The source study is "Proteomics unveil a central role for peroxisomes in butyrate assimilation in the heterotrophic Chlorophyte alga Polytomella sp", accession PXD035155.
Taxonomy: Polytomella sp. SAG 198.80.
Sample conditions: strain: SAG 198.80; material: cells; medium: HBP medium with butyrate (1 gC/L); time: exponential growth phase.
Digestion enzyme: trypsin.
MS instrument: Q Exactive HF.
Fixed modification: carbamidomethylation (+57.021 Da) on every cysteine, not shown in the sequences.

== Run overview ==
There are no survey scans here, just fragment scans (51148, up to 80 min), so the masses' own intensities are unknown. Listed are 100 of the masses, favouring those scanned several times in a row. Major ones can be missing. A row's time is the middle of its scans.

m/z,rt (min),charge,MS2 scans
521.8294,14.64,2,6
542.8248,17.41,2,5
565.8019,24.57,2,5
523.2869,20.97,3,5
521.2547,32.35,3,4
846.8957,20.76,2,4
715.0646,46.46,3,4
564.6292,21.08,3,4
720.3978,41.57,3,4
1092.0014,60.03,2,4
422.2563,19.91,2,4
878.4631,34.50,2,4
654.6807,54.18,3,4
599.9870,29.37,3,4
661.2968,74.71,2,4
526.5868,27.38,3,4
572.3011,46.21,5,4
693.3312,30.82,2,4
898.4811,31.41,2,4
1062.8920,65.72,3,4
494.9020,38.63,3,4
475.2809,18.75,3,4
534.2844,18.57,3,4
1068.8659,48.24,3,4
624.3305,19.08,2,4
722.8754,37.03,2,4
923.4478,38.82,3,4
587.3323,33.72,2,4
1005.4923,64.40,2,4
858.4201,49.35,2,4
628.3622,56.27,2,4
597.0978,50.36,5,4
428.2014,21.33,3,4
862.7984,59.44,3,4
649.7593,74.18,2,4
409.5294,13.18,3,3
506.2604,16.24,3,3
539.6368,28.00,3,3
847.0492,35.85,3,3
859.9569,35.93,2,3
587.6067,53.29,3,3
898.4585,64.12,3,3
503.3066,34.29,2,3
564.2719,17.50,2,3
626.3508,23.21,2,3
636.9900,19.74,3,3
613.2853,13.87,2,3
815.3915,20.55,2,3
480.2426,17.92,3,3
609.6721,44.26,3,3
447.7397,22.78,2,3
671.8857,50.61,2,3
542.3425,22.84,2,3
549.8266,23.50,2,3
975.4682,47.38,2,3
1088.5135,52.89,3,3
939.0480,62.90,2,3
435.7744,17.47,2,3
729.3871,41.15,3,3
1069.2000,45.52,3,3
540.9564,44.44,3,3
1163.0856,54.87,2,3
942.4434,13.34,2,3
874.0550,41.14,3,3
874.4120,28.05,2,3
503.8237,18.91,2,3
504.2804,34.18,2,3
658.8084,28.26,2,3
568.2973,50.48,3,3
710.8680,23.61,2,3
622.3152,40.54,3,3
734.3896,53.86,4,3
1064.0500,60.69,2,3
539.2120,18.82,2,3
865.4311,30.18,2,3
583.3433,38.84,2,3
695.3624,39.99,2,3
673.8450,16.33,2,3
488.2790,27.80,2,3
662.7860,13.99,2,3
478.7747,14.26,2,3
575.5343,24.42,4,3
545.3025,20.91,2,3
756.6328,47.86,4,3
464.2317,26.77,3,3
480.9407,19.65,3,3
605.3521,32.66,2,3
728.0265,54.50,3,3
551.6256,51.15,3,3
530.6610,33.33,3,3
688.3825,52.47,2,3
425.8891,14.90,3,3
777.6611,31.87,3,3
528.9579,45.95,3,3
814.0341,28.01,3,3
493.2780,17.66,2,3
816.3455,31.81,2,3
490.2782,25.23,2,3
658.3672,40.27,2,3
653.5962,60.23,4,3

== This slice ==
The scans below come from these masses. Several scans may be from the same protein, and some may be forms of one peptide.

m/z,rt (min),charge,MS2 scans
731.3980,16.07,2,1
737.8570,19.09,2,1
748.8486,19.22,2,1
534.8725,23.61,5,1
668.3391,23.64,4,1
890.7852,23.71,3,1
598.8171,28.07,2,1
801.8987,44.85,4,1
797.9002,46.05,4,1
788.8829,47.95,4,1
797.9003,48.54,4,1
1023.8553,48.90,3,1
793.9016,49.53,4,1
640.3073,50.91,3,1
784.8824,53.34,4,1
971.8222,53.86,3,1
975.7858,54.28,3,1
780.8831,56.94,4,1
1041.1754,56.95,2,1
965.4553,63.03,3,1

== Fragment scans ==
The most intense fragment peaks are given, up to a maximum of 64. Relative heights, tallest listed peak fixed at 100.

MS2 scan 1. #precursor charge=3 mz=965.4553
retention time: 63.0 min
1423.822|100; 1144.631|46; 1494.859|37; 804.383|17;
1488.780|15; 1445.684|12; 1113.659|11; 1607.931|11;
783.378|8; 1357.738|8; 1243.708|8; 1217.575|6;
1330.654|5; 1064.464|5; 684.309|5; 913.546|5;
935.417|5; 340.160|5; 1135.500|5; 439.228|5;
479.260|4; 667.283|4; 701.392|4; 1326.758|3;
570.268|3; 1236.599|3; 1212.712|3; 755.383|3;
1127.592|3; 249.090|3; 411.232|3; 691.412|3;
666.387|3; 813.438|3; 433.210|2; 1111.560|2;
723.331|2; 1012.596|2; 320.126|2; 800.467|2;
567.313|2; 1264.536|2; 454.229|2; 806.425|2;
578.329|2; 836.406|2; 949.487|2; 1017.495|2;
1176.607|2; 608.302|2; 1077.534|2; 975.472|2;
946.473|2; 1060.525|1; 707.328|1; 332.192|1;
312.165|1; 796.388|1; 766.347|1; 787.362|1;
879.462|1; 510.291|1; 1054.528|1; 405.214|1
Identified fragments:
- y6, 707.328
- y7, 804.383
- y8, 935.417
- y9, 1064.464
- y10, 1135.500
- y11, 1264.536
- b11, 1217.575
- b12, 1330.654
- b13, 1445.684
- y7-NH3, 787.362
Top hit: DIAEADFGRLELDLAEAEMPGLMACR at M+1
Confidence: probable, 90%

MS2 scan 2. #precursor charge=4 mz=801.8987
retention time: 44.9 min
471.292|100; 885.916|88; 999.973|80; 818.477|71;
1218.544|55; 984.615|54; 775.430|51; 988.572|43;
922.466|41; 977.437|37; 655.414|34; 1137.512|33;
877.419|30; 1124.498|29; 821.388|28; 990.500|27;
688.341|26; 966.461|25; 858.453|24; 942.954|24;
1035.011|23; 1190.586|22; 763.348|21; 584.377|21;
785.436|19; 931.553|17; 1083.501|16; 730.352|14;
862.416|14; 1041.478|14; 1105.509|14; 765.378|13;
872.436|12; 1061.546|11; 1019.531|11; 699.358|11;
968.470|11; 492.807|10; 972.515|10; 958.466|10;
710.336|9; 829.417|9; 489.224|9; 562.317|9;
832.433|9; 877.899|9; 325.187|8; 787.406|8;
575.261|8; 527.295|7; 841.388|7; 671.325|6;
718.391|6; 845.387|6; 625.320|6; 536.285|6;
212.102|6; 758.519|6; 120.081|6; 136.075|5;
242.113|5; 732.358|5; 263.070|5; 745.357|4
Identified fragments:
- y4, 471.292
- y5, 584.377
- y6, 655.414
- y7, 818.477
- y8, 931.553
- y9, 988.572
- b5, 575.261
- b6, 688.341
- b7, 787.406
- b9, 958.466
- b10^2, 536.285
- b15^2, 821.388
- b16^2, 885.916
- b18^2, 999.973
- b21^2, 1137.512
- b6-NH3, 671.325
- b16-NH3^2, 877.419
- internal PN, 212.102
- internal DM[Oxidation], 263.070
- internal IPN, 325.187
- imm F, 120.081
- imm Y, 136.075
Top hit: M[Oxidation]KNNAIVGNIGHFDNEIDM[Oxidation]AGLYAIPNIK
Confidence: confident, 99%

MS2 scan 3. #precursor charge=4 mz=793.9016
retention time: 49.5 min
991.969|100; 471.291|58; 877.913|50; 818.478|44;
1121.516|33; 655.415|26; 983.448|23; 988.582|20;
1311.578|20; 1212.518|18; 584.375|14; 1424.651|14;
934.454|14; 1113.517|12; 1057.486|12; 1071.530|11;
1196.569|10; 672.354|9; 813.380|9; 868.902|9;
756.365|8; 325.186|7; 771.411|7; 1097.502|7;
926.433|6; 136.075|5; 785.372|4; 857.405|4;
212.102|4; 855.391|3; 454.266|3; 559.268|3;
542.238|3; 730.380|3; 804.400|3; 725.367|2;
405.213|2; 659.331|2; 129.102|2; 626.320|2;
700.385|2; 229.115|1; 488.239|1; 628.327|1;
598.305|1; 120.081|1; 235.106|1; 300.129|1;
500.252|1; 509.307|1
Relative to scan 2, the neutral mass is about 31.99 Da lighter. Shared peaks include that scan's y4, y5, y6, y7 and y9. Moved by the same mass, divided by the ion's charge: scan 2's b21^2 to 1121.516.
Identified fragments:
- y4, 471.291
- y5, 584.375
- y6, 655.415
- y7, 818.478
- y9, 988.582
- b5, 559.268
- b6, 672.354
- b7, 771.411
- b14^2, 756.365
- b16^2, 877.913
- b17^2, 934.454
- b18^2, 991.969
- b19^2, 1057.486
- b21^2, 1121.516
- y1-H2O, 129.102
- y4-NH3, 454.266
- b5-NH3, 542.238
- b15-H2O^2, 804.400
- b16-H2O^2, 868.902
- b18-NH3^2, 983.448
- internal PN, 212.102
- internal ID, 229.115
- internal YA, 235.106
- internal NNA, 300.129
- internal IPN, 325.186
- internal AGLY, 405.213
- imm F, 120.081
- imm Y, 136.075
Top hit: MKNNAIVGNIGHFDNEIDMAGLYAIPNIK
Confidence: confident, 99%

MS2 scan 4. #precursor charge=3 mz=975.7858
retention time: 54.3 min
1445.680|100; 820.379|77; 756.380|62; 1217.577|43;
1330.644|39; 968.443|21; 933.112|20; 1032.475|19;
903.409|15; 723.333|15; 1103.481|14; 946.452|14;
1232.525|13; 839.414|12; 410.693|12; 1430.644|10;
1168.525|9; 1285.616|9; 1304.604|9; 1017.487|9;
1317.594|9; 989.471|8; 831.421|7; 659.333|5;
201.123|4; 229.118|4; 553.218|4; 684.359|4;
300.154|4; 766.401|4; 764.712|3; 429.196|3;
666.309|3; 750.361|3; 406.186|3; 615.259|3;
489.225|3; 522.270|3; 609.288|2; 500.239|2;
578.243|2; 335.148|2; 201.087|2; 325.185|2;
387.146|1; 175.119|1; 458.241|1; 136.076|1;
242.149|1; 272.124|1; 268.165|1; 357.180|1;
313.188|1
Identified fragments:
- y1, 175.119
- y2, 335.148
- y3, 406.186
- y4, 553.218
- y5, 666.309
- y6, 723.333
- y7, 820.379
- y7^2, 410.693
- b2, 229.118
- b3, 300.154
- b4, 429.196
- b5, 500.239
- b6, 615.259
- b11, 1217.577
- b11^2, 609.288
- b13, 1445.680
- y4-CH4SO, 489.225
- y7-CH4SO, 756.380
- y8-CH4SO, 903.409
- y23-H2O^2, 1304.604
- a2, 201.123
- internal AE, 201.087
- internal PGL, 268.165
- internal AEA, 272.124
Top hit: DIAEADFGRLELDLAEAEM[Oxidation]PGLM[Oxidation]ACR
Confidence: confident, 99%

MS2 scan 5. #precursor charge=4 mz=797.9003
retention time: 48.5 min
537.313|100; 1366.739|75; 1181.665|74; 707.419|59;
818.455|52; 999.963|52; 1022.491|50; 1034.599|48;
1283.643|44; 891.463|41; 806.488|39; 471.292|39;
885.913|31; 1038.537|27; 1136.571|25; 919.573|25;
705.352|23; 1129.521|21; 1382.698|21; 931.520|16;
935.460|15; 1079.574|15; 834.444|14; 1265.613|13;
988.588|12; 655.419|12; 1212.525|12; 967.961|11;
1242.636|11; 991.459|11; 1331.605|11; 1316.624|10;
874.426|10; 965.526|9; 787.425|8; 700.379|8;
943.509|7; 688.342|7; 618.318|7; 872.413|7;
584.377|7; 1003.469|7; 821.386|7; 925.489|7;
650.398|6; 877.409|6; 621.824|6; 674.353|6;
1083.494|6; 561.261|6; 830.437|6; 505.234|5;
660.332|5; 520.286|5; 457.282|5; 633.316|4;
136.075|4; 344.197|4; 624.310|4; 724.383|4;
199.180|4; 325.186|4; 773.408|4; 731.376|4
Compared with scan 2, this peptide measures about 15.99 Da lighter. Shared peaks include that scan's b6, b15^2, b16^2, b18^2, y4, y5, y6 and y9. Moved by the same mass, divided by the ion's charge: that scan's b21^2 to 1129.521.
Identified fragments:
- y4, 471.292
- y5, 584.377
- y6, 655.419
- y9, 988.588
- b6, 688.342
- b7, 787.425
- b12^2, 633.316
- b15^2, 821.386
- b16^2, 885.913
- b18^2, 999.963
- b21^2, 1129.521
- y18-NH3^2, 1022.491
- y23-NH3^2, 1242.636
- b12-H2O^2, 624.310
- b16-NH3^2, 877.409
- b18-NH3^2, 991.459
- internal IPN, 325.186
- imm Y, 136.075
Top hit: M[Oxidation]KNNAIVGNIGHFDNEIDMAGLYAIPNIK
Confidence: probable, 90%

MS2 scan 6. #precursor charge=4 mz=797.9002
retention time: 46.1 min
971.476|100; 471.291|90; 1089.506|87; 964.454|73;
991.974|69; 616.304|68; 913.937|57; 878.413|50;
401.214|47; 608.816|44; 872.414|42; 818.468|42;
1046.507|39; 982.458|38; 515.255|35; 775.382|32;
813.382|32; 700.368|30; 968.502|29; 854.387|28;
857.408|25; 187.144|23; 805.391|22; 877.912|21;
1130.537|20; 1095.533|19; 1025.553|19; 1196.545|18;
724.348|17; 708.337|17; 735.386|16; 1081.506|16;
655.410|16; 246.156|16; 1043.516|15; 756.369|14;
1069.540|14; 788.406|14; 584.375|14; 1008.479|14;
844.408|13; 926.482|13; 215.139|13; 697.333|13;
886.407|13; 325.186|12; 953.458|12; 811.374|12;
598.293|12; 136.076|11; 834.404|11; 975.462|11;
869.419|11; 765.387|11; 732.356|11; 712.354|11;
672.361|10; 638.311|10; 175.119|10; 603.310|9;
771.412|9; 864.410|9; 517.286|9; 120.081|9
Same precursor as scan 5, but 2 min earlier. A modification may sit on another residue here, which would move the fragments between the two sites. Shared peaks include that scan's y4, y5 and y6.
Identified fragments:
- y4, 471.291
- y5, 584.375
- y6, 655.410
- y7, 818.468
- b7, 771.412
- b14^2, 756.369
- b15^2, 813.382
- b16^2, 877.912
- b18^2, 991.974
- internal IPN, 325.186
- imm F, 120.081
- imm Y, 136.076
Top hit: MKNNAIVGNIGHFDNEIDM[Oxidation]AGLYAIPNIK
Confidence: probable, 90%

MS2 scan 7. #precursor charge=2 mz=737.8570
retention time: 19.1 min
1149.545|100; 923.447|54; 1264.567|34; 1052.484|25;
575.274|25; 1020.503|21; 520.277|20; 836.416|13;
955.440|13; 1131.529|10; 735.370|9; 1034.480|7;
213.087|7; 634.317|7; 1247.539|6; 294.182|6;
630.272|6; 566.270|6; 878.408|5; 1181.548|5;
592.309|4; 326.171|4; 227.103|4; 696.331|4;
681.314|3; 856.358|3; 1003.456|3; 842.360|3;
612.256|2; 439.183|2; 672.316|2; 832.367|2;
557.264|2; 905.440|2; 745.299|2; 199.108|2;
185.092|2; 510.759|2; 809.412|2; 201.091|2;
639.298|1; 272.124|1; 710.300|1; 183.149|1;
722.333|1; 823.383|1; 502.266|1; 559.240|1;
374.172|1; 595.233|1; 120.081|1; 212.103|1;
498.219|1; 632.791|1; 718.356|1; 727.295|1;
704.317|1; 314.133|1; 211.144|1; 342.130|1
Identified fragments:
- y2, 294.182
- y4, 520.277
- y5, 634.317
- y6, 735.370
- y7, 836.416
- y8, 923.447
- y10, 1149.545
- y10^2, 575.274
- y11, 1264.567
- y11^2, 632.791
- y12^2, 681.314
- b2, 211.144
- b3, 326.171
- b6, 639.298
- b9, 955.440
- b10, 1052.484
- y4-H2O, 502.266
- y8-H2O, 905.440
- y10-H2O, 1131.529
- y10-H2O^2, 566.270
- y11-NH3, 1247.539
- y12-H2O^2, 672.316
- b7-H2O, 722.333
- b8-H2O, 823.383
- b10-H2O, 1034.480
- a2, 183.149
- internal PD-CO, 185.092
- internal PE-CO, 199.108
- internal NP, 212.103
- internal PD, 213.087
- internal PE, 227.103
- internal PES, 314.133
- internal DPE, 342.130
- internal PEF, 374.172
- internal PDPE, 439.183
- internal PESTTN, 630.272
- imm F, 120.081
Top hit: LPDPESTTNPEFK
Confidence: confident, 99%

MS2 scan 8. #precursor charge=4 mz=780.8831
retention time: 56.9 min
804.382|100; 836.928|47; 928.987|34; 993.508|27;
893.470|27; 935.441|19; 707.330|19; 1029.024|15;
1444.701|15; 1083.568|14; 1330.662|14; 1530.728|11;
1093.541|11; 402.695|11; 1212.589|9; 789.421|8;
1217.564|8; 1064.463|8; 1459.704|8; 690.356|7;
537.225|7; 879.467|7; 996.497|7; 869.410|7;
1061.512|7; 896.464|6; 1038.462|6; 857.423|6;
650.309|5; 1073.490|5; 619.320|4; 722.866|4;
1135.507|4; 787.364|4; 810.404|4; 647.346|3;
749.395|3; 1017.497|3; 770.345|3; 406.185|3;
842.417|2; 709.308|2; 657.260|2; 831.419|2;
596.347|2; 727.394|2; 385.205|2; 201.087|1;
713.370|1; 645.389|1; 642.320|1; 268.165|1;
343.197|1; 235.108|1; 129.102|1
Identified fragments:
- y3, 406.185
- y4, 537.225
- y5, 650.309
- y6, 707.330
- y7, 804.382
- y7^2, 402.695
- y9, 1064.463
- y10, 1135.507
- b3, 343.197
- b7, 727.394
- b8, 842.417
- b13^2, 722.866
- b15^2, 836.928
- b16^2, 893.470
- b17^2, 928.987
- b18^2, 993.508
- b19^2, 1029.024
- b20^2, 1093.541
- internal AE, 201.087
- internal PGL, 268.165
- internal IAEA, 385.205
Top hit: VKDIAEADFGRLELDLAEAEMPGLMACR
Confidence: confident, 99%

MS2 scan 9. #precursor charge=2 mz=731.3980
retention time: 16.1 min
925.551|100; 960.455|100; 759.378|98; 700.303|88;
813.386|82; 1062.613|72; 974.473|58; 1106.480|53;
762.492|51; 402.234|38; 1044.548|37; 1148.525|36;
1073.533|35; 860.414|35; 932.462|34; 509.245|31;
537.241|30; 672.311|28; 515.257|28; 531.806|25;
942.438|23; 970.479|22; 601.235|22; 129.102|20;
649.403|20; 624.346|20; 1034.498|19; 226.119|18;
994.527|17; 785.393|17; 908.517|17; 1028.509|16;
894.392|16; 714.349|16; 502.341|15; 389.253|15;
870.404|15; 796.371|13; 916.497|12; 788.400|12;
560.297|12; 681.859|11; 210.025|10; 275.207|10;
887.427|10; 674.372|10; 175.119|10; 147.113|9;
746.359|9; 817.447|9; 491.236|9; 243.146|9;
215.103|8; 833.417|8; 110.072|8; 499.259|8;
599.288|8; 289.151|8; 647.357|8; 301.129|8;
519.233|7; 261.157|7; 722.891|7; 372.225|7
Identified fragments:
- y1, 147.113
- y2, 275.207
- y3, 389.253
- y4, 502.341
- y5, 649.403
- y6, 762.492
- y7, 925.551
- y8, 1062.613
- y8^2, 531.806
- y10^2, 624.346
- y11^2, 681.859
- b2, 215.103
- b5, 537.241
- b6, 700.303
- b7, 813.386
- b8, 960.455
- b9, 1073.533
- y1-H2O, 129.102
- y3-NH3, 372.225
- y7-NH3, 908.517
- b5-H2O, 519.233
- b7-NH3, 796.371
- b8-H2O, 942.438
- a5, 509.245
- a6, 672.311
- a7, 785.393
- a8, 932.462
- p-NH3^2, 722.891
- internal NK, 243.146
- internal LF, 261.157
- internal HY, 301.129
- imm H, 110.072
Top hit: VDGQHYLFLNKK
Confidence: confident, 99%

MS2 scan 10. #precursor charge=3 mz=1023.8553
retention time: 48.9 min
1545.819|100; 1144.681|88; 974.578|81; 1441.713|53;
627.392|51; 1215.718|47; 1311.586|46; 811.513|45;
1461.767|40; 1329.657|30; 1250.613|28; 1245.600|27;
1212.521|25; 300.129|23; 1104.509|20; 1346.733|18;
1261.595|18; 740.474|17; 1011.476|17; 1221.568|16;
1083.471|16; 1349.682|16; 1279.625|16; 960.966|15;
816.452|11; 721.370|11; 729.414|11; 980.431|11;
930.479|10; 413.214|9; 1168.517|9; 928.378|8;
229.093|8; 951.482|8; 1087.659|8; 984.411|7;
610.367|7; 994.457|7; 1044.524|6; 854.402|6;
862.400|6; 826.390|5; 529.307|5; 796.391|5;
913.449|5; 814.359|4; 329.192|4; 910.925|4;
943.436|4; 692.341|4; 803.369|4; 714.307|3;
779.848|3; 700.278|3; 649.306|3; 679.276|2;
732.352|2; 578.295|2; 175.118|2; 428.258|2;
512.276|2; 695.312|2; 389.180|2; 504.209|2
Identified fragments:
- y1, 175.118
- y5, 627.392
- y6, 740.474
- y7, 811.513
- y8, 974.578
- y9, 1087.659
- y10, 1144.681
- y11, 1215.718
- b2, 229.093
- b3, 300.129
- b4, 413.214
- b5, 512.276
- b16^2, 862.400
- y5-NH3, 610.367
Top hit: NNAIVGNIGHFDNEIDMAGLYAIPNIKR
Confidence: confident, 99%

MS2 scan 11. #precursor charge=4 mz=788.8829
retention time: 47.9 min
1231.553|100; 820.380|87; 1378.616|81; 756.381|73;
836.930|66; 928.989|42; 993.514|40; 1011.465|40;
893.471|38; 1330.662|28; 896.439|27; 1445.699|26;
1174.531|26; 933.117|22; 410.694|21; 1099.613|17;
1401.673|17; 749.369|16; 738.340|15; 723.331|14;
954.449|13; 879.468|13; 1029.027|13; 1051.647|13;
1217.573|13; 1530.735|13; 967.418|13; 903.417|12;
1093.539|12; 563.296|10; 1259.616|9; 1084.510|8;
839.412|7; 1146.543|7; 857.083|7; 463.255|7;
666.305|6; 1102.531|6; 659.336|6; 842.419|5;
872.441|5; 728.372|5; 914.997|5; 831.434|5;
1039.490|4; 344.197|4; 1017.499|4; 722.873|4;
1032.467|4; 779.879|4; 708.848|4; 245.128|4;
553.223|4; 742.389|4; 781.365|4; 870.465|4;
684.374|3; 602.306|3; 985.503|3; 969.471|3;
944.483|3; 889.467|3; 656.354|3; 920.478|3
Compared with scan 8, this peptide measures about 32.00 Da heavier. The peaks in common include that scan's b8, b13^2, b15^2, b16^2, b17^2, b18^2, b19^2 and b20^2.
Identified fragments:
- y4, 553.223
- y5, 666.305
- y6, 723.331
- y7, 820.380
- y7^2, 410.694
- y8, 967.418
- b6, 656.354
- b8, 842.419
- b13^2, 722.873
- b15^2, 836.930
- b16^2, 893.471
- b17^2, 928.989
- b18^2, 993.514
- b19^2, 1029.027
- b20^2, 1093.539
- y5-CH4SO, 602.306
- y7-CH4SO, 756.381
- y8-CH4SO, 903.417
- b17-NH3^2, 920.478
Top hit: VKDIAEADFGRLELDLAEAEM[Oxidation]PGLM[Oxidation]ACR
Confidence: probable, 90%

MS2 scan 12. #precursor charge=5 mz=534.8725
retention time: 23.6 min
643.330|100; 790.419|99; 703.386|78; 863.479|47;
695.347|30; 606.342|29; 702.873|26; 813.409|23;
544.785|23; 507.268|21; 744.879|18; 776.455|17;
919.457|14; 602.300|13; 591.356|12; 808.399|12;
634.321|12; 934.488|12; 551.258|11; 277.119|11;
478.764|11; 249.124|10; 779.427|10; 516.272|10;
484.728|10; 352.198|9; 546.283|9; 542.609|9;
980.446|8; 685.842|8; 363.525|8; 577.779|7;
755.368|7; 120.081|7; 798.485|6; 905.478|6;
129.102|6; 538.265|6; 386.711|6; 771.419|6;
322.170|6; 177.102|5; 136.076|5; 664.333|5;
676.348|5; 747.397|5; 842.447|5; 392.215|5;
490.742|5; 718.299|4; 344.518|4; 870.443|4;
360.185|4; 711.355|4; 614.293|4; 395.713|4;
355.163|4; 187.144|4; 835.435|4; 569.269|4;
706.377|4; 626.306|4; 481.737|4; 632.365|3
Identified fragments:
- y4, 546.283
- y5, 643.330
- y5^2, 322.170
- y6, 771.419
- y7, 934.488
- y8^2, 516.272
- y8^3, 344.518
- y9^2, 544.785
- y9^3, 363.525
- y10^2, 602.300
- y12^2, 695.347
- y13^2, 744.879
- y14^2, 813.409
- y14^3, 542.609
- y5-NH3, 626.306
- a2, 187.144
- internal PEQ, 355.163
- internal PEQAEY, 718.299
- imm Y, 136.076
Top hit: LTPEQAEYIHVSVDGPYKPAHYR
Confidence: probable, 90%

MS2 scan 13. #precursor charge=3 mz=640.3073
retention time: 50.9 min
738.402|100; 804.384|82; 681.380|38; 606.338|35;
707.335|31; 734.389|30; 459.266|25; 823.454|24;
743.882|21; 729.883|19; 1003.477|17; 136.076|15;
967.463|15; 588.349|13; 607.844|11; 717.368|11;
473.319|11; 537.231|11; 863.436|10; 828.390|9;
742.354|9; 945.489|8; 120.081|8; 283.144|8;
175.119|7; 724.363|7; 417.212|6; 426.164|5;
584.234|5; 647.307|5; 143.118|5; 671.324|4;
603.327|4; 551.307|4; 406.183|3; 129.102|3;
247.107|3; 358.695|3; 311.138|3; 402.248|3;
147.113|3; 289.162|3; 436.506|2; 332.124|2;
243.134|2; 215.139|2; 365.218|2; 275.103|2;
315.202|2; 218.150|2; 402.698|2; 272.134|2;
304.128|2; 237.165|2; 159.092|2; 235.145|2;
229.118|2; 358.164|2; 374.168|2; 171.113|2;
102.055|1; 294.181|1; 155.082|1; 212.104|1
Relative to scan 8, the neutral mass is about 1201.60 Da lighter. The peaks in common include scan 8's y3, y4, y6, y7 and y7^2.
Identified fragments:
- y1, 175.119
- y3, 406.183
- y4, 537.231
- y6, 707.335
- y7, 804.384
- y7^2, 402.698
- b2, 243.134
- a2, 215.139
- internal ELD, 358.164
- imm E, 102.055
Top hit: LELDLAEAEMPGLMACR
Confidence: probable, 90%
Likely co-fragmented peptide: YFYDFSAYEQFGLNR/3 at m/z 640.63, with y2 289.162, b2 311.138, y3 402.248, y4 459.266, y5 606.338, y7 863.436

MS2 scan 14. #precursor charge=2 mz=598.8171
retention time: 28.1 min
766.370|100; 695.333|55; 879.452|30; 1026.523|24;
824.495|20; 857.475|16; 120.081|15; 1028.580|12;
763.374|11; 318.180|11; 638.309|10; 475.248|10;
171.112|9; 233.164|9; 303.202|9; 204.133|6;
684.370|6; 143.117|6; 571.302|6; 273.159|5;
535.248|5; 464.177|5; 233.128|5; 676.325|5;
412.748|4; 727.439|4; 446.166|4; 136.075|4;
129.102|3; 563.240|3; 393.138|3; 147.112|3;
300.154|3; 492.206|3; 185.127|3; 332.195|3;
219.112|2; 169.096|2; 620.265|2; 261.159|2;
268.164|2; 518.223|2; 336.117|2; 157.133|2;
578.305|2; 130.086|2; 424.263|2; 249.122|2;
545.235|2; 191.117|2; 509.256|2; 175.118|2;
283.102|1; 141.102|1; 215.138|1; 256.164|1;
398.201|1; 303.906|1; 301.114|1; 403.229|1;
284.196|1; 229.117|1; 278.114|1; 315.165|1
Identified fragments:
- y1, 147.112
- y2, 204.133
- y3, 303.202
- y5, 475.248
- y6, 638.309
- y7, 695.333
- y8, 766.370
- y9, 879.452
- y10, 1026.523
- b2, 171.112
- b3, 318.180
- y1-H2O, 129.102
- y1-NH3, 130.086
- a2, 143.117
- internal IA-CO, 157.133
- internal IA, 185.127
- internal AF-CO, 191.117
- internal AF, 219.112
- internal FI-CO, 233.164
- internal FI, 261.159
- internal GYG, 278.114
- internal AFI, 332.195
- internal YGD, 336.117
- internal GYGD, 393.138
- internal AFIA, 403.229
- imm F, 120.081
- imm Y, 136.075
Top hit: VAFIAGYGDVGK
Confidence: confident, 99%

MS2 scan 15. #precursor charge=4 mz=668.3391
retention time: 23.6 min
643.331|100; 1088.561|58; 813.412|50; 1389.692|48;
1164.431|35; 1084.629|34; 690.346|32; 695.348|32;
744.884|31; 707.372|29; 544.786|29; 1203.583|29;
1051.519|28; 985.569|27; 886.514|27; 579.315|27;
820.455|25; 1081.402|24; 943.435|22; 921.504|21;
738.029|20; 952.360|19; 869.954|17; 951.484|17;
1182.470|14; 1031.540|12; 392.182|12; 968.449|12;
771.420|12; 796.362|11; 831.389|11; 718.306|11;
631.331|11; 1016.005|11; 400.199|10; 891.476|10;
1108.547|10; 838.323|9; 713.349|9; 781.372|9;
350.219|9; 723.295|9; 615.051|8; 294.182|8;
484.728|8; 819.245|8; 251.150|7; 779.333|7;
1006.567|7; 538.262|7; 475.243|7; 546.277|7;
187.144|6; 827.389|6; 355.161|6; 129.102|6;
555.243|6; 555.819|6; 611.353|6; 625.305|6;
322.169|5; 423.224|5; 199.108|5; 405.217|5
Same neutral mass as scan 12, at another charge and at about the same time. Recurring here: that scan's y4, y5, y5^2, y6, y9^2, y12^2, y13^2 and y14^2.
Identified fragments:
- y3, 475.243
- y4, 546.277
- y5, 643.331
- y5^2, 322.169
- y6, 771.420
- y8, 1031.540
- y9, 1088.561
- y9^2, 544.786
- y10, 1203.583
- y12, 1389.692
- y12^2, 695.348
- y13^2, 744.884
- y14^2, 813.412
- y15^2, 869.954
- y16^2, 951.484
- y17^2, 1016.005
- y18^2, 1051.519
- b3-H2O, 294.182
- b4-H2O, 423.224
- a2, 187.144
- internal TP, 199.108
- internal IH, 251.150
- internal IHV, 350.219
- internal PEQ, 355.161
- internal PEQAE, 555.243
- internal PEQAEY, 718.306
Top hit: LTPEQAEYIHVSVDGPYKPAHYR
Confidence: confident, 99%
Likely co-fragmented peptide: YVHYCDNETIQGVEFK/3 at m/z 667.97, with b3 400.199, y5 579.315, y6 707.372, b5 723.295, y7 820.455, b6 838.323, y8 921.504, b7 952.360, b8 1081.402

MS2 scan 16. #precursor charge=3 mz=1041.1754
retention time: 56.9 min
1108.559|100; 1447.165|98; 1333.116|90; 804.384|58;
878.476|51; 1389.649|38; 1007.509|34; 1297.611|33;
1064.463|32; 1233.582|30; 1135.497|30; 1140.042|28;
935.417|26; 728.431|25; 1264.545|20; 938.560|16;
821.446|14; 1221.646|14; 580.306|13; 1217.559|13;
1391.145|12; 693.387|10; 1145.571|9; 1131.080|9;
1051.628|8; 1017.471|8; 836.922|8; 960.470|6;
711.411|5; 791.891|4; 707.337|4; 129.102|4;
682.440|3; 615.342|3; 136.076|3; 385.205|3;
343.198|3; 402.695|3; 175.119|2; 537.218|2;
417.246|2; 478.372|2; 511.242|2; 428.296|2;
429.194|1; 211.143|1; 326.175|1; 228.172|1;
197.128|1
Identified fragments:
- y1, 175.119
- y4, 537.218
- y6, 707.337
- y7, 804.384
- y7^2, 402.695
- y8, 935.417
- y9, 1064.463
- y10, 1135.497
- y11, 1264.545
- y20^2, 1140.042
- y23^2, 1297.611
- y24^2, 1333.116
- y25^2, 1389.649
- y26^2, 1447.165
- b2, 228.172
- b3, 343.198
- b15^2, 836.922
- b2-NH3, 211.143
- b3-NH3, 326.175
- internal IAEA, 385.205
- internal DIAE, 429.194
Top hit: VKDIAEADFGRLELDLAEAEMPGLMACR at M+1
Confidence: confident, 99%

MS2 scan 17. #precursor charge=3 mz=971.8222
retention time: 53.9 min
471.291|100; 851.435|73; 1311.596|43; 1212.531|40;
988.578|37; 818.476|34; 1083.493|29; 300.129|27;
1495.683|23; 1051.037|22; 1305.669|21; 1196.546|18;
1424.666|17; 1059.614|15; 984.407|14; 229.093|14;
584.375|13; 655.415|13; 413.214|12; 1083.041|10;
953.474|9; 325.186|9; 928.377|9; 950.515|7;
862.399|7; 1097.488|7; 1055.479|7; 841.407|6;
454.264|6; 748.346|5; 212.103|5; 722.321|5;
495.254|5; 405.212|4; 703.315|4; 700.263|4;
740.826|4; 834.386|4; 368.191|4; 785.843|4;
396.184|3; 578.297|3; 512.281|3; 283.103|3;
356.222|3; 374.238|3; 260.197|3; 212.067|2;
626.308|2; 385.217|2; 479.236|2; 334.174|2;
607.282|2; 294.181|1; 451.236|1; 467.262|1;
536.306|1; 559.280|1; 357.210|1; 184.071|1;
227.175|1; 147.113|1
Compared with scan 10, the neutral mass is about 156.10 Da lighter. Recurring here: scan 10's b2, b3, b4, b5 and b16^2. Shifted by that mass: scan 10's y5 to 471.291 (y4 here), y6 to 584.375 (y5 here), y7 to 655.415 (y6 here), y8 to 818.476 (y7 here), y10 to 988.578 (y9 here).
Identified fragments:
- y1, 147.113
- y2, 260.197
- y3, 374.238
- y4, 471.291
- y5, 584.375
- y6, 655.415
- y7, 818.476
- y9, 988.578
- y10, 1059.614
- y12, 1305.669
- b2, 229.093
- b3, 300.129
- b4, 413.214
- b5, 512.281
- b14, 1495.683
- b14^2, 748.346
- b16^2, 862.399
- y3-NH3, 357.210
- y4-NH3, 454.264
- y17-H2O^2, 953.474
- b2-NH3, 212.067
- b3-NH3, 283.103
- b4-NH3, 396.184
- b5-NH3, 495.254
- a4, 385.217
- internal PN, 212.103
- internal IPN, 325.186
- internal GLY, 334.174
- internal AGLY, 405.212
Top hit: NNAIVGNIGHFDNEIDMAGLYAIPNIK
Confidence: confident, 99%

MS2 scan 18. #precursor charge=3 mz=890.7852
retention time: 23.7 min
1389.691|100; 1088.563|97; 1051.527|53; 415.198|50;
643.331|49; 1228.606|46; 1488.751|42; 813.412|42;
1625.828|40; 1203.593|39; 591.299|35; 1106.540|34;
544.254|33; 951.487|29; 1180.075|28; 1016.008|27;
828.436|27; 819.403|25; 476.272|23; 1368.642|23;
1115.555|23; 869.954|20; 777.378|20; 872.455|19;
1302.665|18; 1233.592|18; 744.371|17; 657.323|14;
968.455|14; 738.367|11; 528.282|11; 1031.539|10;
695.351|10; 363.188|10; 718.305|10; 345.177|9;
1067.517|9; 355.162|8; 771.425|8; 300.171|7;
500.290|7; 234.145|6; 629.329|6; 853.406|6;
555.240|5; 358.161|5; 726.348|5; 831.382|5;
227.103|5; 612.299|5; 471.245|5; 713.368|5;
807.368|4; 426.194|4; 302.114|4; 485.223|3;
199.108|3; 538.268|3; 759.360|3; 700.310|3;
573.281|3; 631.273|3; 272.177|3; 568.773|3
Same neutral mass as scan 15, at another charge and at about the same time. The peaks in common include that scan's y10, y12, y12^2, y14^2, y15^2, y16^2, y17^2 and y18^2.
Identified fragments:
- y5, 643.331
- y6, 771.425
- y8, 1031.539
- y9, 1088.563
- y10, 1203.593
- y11, 1302.665
- y12, 1389.691
- y12^2, 695.351
- y13, 1488.751
- y14, 1625.828
- y14^2, 813.412
- y15^2, 869.954
- y16^2, 951.487
- y17^2, 1016.008
- y18^2, 1051.527
- y19^2, 1115.555
- y20^2, 1180.075
- y21^2, 1228.606
- y21^3, 819.403
- y19-H2O^2, 1106.540
- internal TP, 199.108
- internal PE, 227.103
- internal PEQ, 355.162
- internal PEQAE, 555.240
- internal PEQAEY, 718.305
Top hit: LTPEQAEYIHVSVDGPYKPAHYR
Confidence: confident, 99%

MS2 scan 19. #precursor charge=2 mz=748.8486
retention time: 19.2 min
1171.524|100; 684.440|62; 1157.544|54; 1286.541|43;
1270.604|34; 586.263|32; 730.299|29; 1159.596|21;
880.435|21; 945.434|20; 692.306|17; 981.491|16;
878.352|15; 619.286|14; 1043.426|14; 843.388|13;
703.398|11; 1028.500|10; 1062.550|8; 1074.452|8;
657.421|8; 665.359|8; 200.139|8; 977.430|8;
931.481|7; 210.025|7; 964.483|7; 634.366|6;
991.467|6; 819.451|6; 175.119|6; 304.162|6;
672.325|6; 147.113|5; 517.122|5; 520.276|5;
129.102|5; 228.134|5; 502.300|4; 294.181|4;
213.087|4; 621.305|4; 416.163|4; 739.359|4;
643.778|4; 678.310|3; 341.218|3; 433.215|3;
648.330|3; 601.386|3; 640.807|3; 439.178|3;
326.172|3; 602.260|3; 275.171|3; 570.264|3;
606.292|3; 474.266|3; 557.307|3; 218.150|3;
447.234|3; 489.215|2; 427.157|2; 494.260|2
Relative to scan 7, this peptide measures about 21.98 Da heavier. Recurring here: scan 7's b3, y2 and y4. Moved by the same mass, divided by the ion's charge: that scan's b9 to 977.430, y10 to 1171.524, y10^2 to 586.263, y11 to 1286.541, y11^2 to 643.778.
Identified fragments:
- y1, 147.113
- y2, 294.181
- y4, 520.276
- y10, 1171.524
- y10^2, 586.263
- y11, 1286.541
- y11^2, 643.778
- y12^2, 692.306
- b3, 326.172
- b9, 977.430
- y1-H2O, 129.102
Top hit: LPDPESTTNPEFK, carrying a sodium ion in place of a proton (+21.982 Da) at an undetermined site
Confidence: probable, 90%

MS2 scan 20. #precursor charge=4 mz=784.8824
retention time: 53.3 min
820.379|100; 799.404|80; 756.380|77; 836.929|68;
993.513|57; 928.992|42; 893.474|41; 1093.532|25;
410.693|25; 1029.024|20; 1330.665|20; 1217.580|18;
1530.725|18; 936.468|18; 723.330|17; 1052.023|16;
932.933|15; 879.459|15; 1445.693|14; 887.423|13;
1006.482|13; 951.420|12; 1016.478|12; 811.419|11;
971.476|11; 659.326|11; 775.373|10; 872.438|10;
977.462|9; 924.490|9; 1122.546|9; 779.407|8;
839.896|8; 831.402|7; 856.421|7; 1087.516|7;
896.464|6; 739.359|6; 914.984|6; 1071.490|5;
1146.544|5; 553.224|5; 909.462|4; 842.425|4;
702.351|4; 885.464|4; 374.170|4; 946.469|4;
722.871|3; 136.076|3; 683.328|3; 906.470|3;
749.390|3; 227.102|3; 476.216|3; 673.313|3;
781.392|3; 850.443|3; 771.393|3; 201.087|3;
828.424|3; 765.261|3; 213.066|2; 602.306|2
Against scan 11, this peptide measures about 16.00 Da lighter. The peaks in common include scan 11's b16^2, b17^2, b18^2, b19^2, y4, y6, y7 and y7^2. Shifted by that mass: scan 11's y8 to 951.420.
Identified fragments:
- y4, 553.224
- y6, 723.330
- y7, 820.379
- y7^2, 410.693
- y8, 951.420
- y8^2, 476.216
- b8, 842.425
- b13^2, 722.871
- b14^2, 779.407
- b15^2, 836.929
- b16^2, 893.474
- b17^2, 928.992
- b18^2, 993.513
- b19^2, 1029.024
- y5-CH4SO, 602.306
- y6-CH4SO, 659.326
- y7-CH4SO, 756.380
- y8-CH4SO, 887.423
- b9-H2O, 971.476
- b15-NH3^2, 828.424
- internal AE, 201.087
Top hit: VKDIAEADFGRLELDLAEAEMPGLM[Oxidation]ACR
Confidence: probable, 90%
Likely co-fragmented peptide: LPEFWEAIENWHPSAASNPR/3 at m/z 784.38, with y7 702.351, y8 799.404, y9 936.468, y10 1122.546

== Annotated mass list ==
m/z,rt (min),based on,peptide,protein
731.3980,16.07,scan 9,VDGQHYLFLNKK,TRASH domain-containing protein (A0A6U0ZKF8)
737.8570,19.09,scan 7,LPDPESTTNPEFK,Adenosylhomocysteinase (A0A7S0UR49)
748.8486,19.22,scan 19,"LPDPESTTNPEFK, carrying a sodium ion in place of a proton (+21.982 Da) at an undetermined site",Adenosylhomocysteinase (A0A7S0UR49)
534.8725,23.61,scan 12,LTPEQAEYIHVSVDGPYKPAHYR,Adenosylhomocysteinase (A0A7S0UR49)
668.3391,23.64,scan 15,LTPEQAEYIHVSVDGPYKPAHYR,Adenosylhomocysteinase (A0A7S0UR49)
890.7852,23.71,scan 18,LTPEQAEYIHVSVDGPYKPAHYR,Adenosylhomocysteinase (A0A7S0UR49)
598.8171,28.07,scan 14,VAFIAGYGDVGK,Adenosylhomocysteinase (A0A7S0UR49)
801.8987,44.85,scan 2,M[Oxidation]KNNAIVGNIGHFDNEIDM[Oxidation]AGLYAIPNIK,Adenosylhomocysteinase (A0A7S0UR49)
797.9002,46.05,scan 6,MKNNAIVGNIGHFDNEIDM[Oxidation]AGLYAIPNIK,Adenosylhomocysteinase (A0A7S0UR49)
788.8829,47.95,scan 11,VKDIAEADFGRLELDLAEAEM[Oxidation]PGLM[Oxidation]ACR,Adenosylhomocysteinase (A0A7S0UR49)
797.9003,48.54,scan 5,M[Oxidation]KNNAIVGNIGHFDNEIDMAGLYAIPNIK,Adenosylhomocysteinase (A0A7S0UR49)
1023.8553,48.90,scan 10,NNAIVGNIGHFDNEIDMAGLYAIPNIKR,Adenosylhomocysteinase (A0A7S0UR49)
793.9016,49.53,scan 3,MKNNAIVGNIGHFDNEIDMAGLYAIPNIK,Adenosylhomocysteinase (A0A7S0UR49)
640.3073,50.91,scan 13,LELDLAEAEMPGLMACR,Adenosylhomocysteinase (A0A7S0UR49)
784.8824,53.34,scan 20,VKDIAEADFGRLELDLAEAEMPGLM[Oxidation]ACR,Adenosylhomocysteinase (A0A7S0UR49)
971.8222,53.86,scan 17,NNAIVGNIGHFDNEIDMAGLYAIPNIK,Adenosylhomocysteinase (A0A7S0UR49)
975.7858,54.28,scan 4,DIAEADFGRLELDLAEAEM[Oxidation]PGLM[Oxidation]ACR,Adenosylhomocysteinase (A0A7S0UR49)
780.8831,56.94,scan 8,VKDIAEADFGRLELDLAEAEMPGLMACR,Adenosylhomocysteinase (A0A7S0UR49)
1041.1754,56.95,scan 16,VKDIAEADFGRLELDLAEAEMPGLMACR at M+1,Adenosylhomocysteinase (A0A7S0UR49)
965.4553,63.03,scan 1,DIAEADFGRLELDLAEAEMPGLMACR at M+1,Adenosylhomocysteinase (A0A7S0UR49)

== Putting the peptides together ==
- Scans 1, 2, 3, 4, 5, 6, 7, 8, 10, 11, 12, 13, 14, 15, 16, 17, 18, 19 and 20: 9 peptides of Adenosylhomocysteinase (PPAR00522_LOCUS1099, A0A7S0UR49, Polytomella parva). These scans cover residues 16-43, 163-175, 264-275, 339-368 and 461-483 of its 484 residues.